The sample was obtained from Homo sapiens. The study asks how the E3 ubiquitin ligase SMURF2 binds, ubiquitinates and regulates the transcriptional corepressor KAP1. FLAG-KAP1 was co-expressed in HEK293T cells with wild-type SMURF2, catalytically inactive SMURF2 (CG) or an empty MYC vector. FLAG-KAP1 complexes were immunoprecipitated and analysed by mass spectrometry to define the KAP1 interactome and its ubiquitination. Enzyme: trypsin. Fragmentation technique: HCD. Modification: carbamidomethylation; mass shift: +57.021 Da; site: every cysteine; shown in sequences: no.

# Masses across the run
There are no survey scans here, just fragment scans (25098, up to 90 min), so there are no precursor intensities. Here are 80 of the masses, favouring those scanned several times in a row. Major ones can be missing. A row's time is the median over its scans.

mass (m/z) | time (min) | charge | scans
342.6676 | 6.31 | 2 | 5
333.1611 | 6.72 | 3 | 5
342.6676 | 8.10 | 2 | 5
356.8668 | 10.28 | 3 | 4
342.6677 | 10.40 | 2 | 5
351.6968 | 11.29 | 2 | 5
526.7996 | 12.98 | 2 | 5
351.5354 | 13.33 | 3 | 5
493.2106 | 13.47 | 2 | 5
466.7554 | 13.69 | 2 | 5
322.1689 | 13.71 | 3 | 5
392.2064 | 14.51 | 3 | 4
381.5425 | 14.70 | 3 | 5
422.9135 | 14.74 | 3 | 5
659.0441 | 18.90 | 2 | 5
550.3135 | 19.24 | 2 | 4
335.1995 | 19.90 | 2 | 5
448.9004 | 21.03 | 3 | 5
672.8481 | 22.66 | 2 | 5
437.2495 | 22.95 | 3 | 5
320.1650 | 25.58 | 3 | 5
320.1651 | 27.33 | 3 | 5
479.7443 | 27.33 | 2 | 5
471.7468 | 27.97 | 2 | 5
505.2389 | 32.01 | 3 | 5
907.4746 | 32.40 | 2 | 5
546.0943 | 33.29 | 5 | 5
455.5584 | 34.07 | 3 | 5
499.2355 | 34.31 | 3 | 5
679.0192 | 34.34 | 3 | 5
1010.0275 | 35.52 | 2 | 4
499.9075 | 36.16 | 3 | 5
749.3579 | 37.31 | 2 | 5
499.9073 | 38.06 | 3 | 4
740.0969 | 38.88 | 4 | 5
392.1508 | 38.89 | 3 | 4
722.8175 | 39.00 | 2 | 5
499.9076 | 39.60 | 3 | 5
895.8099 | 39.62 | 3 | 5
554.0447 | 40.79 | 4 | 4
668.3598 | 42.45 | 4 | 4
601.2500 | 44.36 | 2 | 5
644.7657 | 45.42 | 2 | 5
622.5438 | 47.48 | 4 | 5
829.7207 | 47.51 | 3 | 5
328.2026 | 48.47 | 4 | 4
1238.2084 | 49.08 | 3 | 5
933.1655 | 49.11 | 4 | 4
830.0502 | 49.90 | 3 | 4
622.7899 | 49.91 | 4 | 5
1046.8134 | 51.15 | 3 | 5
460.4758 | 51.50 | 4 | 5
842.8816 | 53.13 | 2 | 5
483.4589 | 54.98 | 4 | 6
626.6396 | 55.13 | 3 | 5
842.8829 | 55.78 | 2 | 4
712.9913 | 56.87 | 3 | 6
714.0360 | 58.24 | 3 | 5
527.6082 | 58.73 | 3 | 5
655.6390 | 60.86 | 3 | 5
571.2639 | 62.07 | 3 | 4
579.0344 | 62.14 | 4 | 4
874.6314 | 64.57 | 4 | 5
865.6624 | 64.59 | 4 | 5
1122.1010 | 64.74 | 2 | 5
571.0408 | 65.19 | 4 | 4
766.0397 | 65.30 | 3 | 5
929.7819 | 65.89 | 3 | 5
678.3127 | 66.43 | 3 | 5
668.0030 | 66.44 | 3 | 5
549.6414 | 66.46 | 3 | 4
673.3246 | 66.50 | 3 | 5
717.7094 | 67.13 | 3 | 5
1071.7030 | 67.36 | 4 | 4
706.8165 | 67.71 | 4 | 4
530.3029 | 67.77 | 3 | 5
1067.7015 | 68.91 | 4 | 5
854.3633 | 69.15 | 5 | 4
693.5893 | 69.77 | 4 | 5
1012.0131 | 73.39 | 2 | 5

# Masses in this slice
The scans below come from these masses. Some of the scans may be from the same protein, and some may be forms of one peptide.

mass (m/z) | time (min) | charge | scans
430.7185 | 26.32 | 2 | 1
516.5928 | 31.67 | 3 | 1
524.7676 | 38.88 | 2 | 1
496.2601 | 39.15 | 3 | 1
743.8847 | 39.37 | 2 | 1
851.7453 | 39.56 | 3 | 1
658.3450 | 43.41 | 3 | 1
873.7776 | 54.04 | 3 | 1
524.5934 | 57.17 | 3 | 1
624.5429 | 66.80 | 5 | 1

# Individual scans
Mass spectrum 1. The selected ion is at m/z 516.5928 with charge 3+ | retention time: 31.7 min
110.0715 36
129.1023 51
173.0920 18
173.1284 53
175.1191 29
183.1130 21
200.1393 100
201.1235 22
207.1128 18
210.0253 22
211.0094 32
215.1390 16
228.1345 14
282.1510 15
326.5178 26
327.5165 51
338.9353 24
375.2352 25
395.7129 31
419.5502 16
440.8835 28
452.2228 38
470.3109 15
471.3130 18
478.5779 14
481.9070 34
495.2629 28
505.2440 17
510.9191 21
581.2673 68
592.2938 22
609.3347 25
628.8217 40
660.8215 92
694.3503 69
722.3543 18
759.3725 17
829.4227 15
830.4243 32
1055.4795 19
Ranked matches: {"NLHKDVM(ox)LENYR": "99%"}
Protein: Zinc finger protein 624 (ZNF624, Q9P2J8)
Assignments: 175.12 -> y1, 452.22 -> y3, 581.27 -> y4, 694.35 -> y5, 1055.48 -> y8, 592.29 -> y9 2+, 660.82 -> y10 2+, 440.88 -> y10 3+, 478.58 -> y11 3+, 228.13 -> b2, 628.82 -> y10-CH4SO 2+, 200.14 -> a2, 495.26 -> parent-CH4SO 3+, 510.92 -> parent-NH3 3+, 110.07 -> H immonium

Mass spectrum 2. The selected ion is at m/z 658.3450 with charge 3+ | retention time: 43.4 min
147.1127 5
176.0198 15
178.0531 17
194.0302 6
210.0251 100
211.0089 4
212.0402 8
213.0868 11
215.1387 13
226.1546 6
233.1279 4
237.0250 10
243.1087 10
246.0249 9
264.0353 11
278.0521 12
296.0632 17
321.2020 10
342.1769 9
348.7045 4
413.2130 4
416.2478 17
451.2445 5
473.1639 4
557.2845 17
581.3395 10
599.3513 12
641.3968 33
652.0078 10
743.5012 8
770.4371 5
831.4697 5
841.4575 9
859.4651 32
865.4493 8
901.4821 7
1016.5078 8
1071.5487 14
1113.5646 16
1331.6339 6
Ranked matches: {"EISRIPYPDMEPKPATK at M+1": "99%"}
Protein: Zinc finger protein 624 (ZNF624, Q9P2J8)
Assignments: 147.11 -> y1, 416.25 -> y4, 641.40 -> y6, 321.20 -> y6 2+, 770.44 -> y7, 901.48 -> y8, 451.24 -> y8 2+, 1016.51 -> y9, 1113.56 -> y10, 557.28 -> y10 2+, 865.45 -> y15 2+, 599.35 -> b5, 348.70 -> b6 2+, 859.47 -> b7, 1071.55 -> b9, 1331.63 -> b11, 581.34 -> b5-H2O, 841.46 -> b7-H2O, 215.14 -> a2, 831.47 -> a7, 652.01 -> parent-H2O 3+, 213.09 -> internal PD, 226.15 -> internal PK

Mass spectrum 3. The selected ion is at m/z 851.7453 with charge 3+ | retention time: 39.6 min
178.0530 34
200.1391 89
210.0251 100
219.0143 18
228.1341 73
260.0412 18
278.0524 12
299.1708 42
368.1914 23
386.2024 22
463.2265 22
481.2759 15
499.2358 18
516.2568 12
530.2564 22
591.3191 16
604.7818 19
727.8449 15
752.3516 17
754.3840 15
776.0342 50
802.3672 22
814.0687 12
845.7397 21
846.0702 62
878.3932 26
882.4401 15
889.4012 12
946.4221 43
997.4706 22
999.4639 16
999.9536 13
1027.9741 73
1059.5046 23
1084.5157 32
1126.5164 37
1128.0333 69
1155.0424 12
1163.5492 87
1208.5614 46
Ranked matches: {"NLASIGNKGEDQSIEDQYKNSSR": "99%"}
Protein: Zinc finger protein 124 (ZNF124, Q15973)
Assignments: 463.23 -> y4, 591.32 -> y5, 754.38 -> y6, 882.44 -> y7, 997.47 -> y8, 499.24 -> y8 2+, 1126.52 -> y9, 727.84 -> y12 2+, 878.39 -> y15 2+, 999.46 -> y17 2+, 1027.97 -> y18 2+, 1084.52 -> y19 2+, 1128.03 -> y20 2+, 752.35 -> y20 3+, 1163.55 -> y21 2+, 776.03 -> y21 3+, 228.13 -> b2, 299.17 -> b3, 386.20 -> b4, 1155.04 -> y21-NH3 2+, 368.19 -> b4-H2O, 481.28 -> b5-H2O, 200.14 -> a2, 845.74 -> parent-H2O 3+, 846.07 -> parent-NH3 3+

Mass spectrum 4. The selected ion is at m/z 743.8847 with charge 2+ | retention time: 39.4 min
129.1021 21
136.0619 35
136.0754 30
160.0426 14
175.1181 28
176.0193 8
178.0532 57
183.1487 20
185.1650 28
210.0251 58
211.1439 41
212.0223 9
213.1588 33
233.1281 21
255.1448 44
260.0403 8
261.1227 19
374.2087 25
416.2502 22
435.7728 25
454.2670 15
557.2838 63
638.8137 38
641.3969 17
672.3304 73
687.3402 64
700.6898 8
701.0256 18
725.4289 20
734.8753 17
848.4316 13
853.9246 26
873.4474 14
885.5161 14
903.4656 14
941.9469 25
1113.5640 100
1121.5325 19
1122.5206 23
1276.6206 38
Ranked matches: {"IPYPDMEPKPATK": "90%"}
Protein: Zinc finger protein 624 (ZNF624, Q9P2J8)
Assignments: 416.25 -> y4, 641.40 -> y6, 1113.56 -> y10, 557.28 -> y10 2+, 1276.62 -> y11, 638.81 -> y11 2+, 687.34 -> y12 2+, 211.14 -> b2, 374.21 -> b3, 129.10 -> y1-H2O, 183.15 -> a2, 734.88 -> parent-H2O 2+, 233.13 -> internal PY-CO, 261.12 -> internal PY, 136.08 -> Y immonium

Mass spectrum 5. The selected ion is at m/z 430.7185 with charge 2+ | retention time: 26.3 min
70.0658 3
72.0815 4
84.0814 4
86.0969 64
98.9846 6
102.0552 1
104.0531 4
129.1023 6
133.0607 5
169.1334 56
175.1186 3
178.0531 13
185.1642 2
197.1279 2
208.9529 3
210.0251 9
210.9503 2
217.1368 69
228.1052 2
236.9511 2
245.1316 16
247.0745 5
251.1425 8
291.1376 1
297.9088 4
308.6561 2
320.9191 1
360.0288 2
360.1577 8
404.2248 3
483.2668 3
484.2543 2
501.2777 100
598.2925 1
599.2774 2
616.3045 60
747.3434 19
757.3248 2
Ranked matches: {"LMDPTQR": "99%"}
Protein: Zinc finger protein 624 (ZNF624, Q9P2J8)
Assignments: 175.12 -> y1, 404.22 -> y3, 501.28 -> y4, 251.14 -> y4 2+, 616.30 -> y5, 308.66 -> y5 2+, 747.34 -> y6, 245.13 -> b2, 360.16 -> b3, 483.27 -> y4-H2O, 484.25 -> y4-NH3, 598.29 -> y5-H2O, 599.28 -> y5-NH3, 217.14 -> a2, 247.07 -> internal MD, 70.07 -> P immonium, 86.10 -> L/I immonium, 104.05 -> M immonium

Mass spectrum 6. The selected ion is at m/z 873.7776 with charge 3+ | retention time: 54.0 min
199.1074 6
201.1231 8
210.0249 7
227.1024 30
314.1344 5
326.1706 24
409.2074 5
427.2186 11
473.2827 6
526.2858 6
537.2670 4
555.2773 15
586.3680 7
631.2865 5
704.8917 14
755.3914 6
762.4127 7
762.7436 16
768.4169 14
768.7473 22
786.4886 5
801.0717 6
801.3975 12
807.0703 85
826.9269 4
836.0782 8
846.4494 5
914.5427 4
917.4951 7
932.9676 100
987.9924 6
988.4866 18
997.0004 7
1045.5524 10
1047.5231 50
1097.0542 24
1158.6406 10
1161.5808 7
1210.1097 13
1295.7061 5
Ranked matches: {"LSPEVTQPDEDLHLQAEETQLVK": "99%"}
Protein: Zinc finger protein 624 (ZNF624, Q9P2J8)
Assignments: 846.45 -> y7, 917.50 -> y8, 1045.55 -> y9, 1158.64 -> y10, 1295.71 -> y11, 704.89 -> y12 2+, 762.41 -> y13 2+, 826.93 -> y14 2+, 932.97 -> y16 2+, 997.00 -> y17 2+, 1047.52 -> y18 2+, 1097.05 -> y19 2+, 1161.58 -> y20 2+, 1210.11 -> y21 2+, 807.07 -> y21 3+, 836.08 -> y22 3+, 201.12 -> b2, 427.22 -> b4, 526.29 -> b5, 755.39 -> b7, 987.99 -> y17-H2O 2+, 988.49 -> y17-NH3 2+, 409.21 -> b4-H2O, 199.11 -> internal PE-CO, 227.10 -> internal PE, 314.13 -> internal SPE, 326.17 -> internal PEV, 555.28 -> internal PEVTQ

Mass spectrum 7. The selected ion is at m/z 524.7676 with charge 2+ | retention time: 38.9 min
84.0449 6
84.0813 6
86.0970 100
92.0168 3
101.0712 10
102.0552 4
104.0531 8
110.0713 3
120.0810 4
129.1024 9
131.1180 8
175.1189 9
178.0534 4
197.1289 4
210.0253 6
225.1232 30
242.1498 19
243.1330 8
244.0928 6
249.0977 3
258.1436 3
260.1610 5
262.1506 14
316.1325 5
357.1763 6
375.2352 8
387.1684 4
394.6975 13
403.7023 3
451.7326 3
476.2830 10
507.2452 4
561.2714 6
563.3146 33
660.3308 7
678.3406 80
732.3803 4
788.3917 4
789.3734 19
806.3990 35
Ranked matches: {"(ac)-SLQDSTLSR": "99%"}
Protein: Zinc finger protein 624 (ZNF624, Q9P2J8)
Assignments: 175.12 -> y1, 262.15 -> y2, 375.24 -> y3, 476.28 -> y4, 563.31 -> y5, 678.34 -> y6, 806.40 -> y7, 403.70 -> y7 2+, 243.13 -> b2, 660.33 -> y6-H2O, 788.39 -> y7-H2O, 789.37 -> y7-NH3, 394.70 -> y7-H2O 2+, 451.73 -> y8-NH3 2+, 225.12 -> b2-H2O, 102.06 -> a1, 242.15 -> internal LQ, 244.09 -> internal QD, 357.18 -> internal LQD, 84.04 -> Q-NH3 immonium, 86.10 -> L/I immonium, 101.07 -> Q immonium

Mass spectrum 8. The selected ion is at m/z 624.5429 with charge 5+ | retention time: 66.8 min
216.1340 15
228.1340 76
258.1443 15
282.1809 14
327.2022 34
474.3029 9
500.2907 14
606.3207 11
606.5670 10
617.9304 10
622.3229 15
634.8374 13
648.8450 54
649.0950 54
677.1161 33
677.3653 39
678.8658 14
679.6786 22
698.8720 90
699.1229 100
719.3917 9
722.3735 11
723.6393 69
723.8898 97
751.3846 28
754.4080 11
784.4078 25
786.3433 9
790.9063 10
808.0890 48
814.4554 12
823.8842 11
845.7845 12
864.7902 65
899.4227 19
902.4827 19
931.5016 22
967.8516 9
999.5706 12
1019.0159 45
Ranked matches: {"NLVSLGLAVSKPDMISHLEN(deam)GKGPWVTVR": "98%"}
Protein: Zinc finger protein 624 (ZNF624, Q9P2J8)
Assignments: 474.30 -> y4, 814.46 -> y7, 999.57 -> y9, 500.29 -> y9 2+, 622.32 -> y11 2+, 678.87 -> y12 2+, 790.91 -> y14 2+, 1019.02 -> y18 2+, 679.68 -> y18 3+, 722.37 -> y19 3+, 751.38 -> y20 3+, 784.41 -> y21 3+, 808.09 -> y22 3+, 845.78 -> y23 3+, 864.79 -> y24 3+, 902.48 -> y25 3+, 931.50 -> y26 3+, 228.13 -> b2, 327.20 -> b3, 216.13 -> internal SK, 258.14 -> internal SLG

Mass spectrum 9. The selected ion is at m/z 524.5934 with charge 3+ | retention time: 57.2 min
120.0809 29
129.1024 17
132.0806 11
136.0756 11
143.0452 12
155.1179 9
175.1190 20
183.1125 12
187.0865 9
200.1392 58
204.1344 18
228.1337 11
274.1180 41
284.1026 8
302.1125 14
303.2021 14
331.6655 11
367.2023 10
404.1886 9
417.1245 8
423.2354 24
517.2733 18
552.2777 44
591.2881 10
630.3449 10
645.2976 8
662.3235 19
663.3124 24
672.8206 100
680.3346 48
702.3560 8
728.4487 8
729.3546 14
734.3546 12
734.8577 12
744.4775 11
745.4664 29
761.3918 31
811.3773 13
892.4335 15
Ranked matches: {"NLYRDVMQETFR": "99%"}
Protein: Zinc finger protein 124 (ZNF124, Q15973) (or a close relative)
Assignments: 175.12 -> y1, 423.24 -> y3, 552.28 -> y4, 680.33 -> y5, 811.38 -> y6, 591.29 -> y9 2+, 672.82 -> y10 2+, 228.13 -> b2, 662.32 -> b5, 331.67 -> b5 2+, 761.39 -> b6, 892.43 -> b7, 663.31 -> y5-NH3, 645.30 -> b5-NH3, 200.14 -> a2, 120.08 -> F immonium, 136.08 -> Y immonium

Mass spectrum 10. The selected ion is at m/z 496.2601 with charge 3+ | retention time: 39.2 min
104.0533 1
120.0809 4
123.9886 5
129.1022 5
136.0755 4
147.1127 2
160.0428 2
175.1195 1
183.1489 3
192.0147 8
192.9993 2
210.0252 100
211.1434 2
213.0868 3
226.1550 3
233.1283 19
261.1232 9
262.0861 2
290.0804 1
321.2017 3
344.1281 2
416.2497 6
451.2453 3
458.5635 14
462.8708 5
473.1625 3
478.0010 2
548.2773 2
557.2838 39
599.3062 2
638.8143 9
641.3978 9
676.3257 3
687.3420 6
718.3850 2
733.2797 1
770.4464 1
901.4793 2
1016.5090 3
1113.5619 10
Same neutral mass as scan 4, at another charge and at about the same time. Recurring here: that scan's b2, y4, y6, y10, y10 2+, y11 2+ and y12 2+.
Ranked matches: {"IPYPDMEPKPATK": "99%"}
Protein: Zinc finger protein 624 (ZNF624, Q9P2J8)
Assignments: 147.11 -> y1, 416.25 -> y4, 641.40 -> y6, 321.20 -> y6 2+, 770.45 -> y7, 901.48 -> y8, 451.25 -> y8 2+, 1016.51 -> y9, 1113.56 -> y10, 557.28 -> y10 2+, 638.81 -> y11 2+, 687.34 -> y12 2+, 458.56 -> y12 3+, 211.14 -> b2, 129.10 -> y1-H2O, 548.28 -> y10-H2O 2+, 183.15 -> a2, 344.13 -> internal PDM, 104.05 -> M immonium, 136.08 -> Y immonium

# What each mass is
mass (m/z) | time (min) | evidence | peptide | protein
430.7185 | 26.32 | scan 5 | LMDPTQR | ZNF624
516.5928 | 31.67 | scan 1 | NLHKDVM(ox)LENYR | ZNF624
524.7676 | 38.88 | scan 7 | (ac)-SLQDSTLSR | ZNF624
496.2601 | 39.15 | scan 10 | IPYPDMEPKPATK | ZNF624
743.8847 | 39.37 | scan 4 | IPYPDMEPKPATK | ZNF624
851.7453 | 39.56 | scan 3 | NLASIGNKGEDQSIEDQYKNSSR | ZNF124
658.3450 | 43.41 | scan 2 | EISRIPYPDMEPKPATK at M+1 | ZNF624
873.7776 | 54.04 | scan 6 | LSPEVTQPDEDLHLQAEETQLVK | ZNF624
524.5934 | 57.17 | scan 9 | NLYRDVMQETFR | ZNF124 (or a close relative)
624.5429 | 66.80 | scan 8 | NLVSLGLAVSKPDMISHLEN(deam)GKGPWVTVR | ZNF624

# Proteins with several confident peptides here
- Scans 1, 2, 4, 5, 6, 7, 8 and 10: 7 peptides of Zinc finger protein 624 (ZNF624, Q9P2J8). These scans cover residues 2-10, 29-51 and 70-134 of its 865 residues.
- Scans 3 and 9: 2 peptides of Zinc finger protein 124 (ZNF124, Q15973). These scans cover residues 36-70 of its 351 residues. 1 of the peptides could also come from a close relative.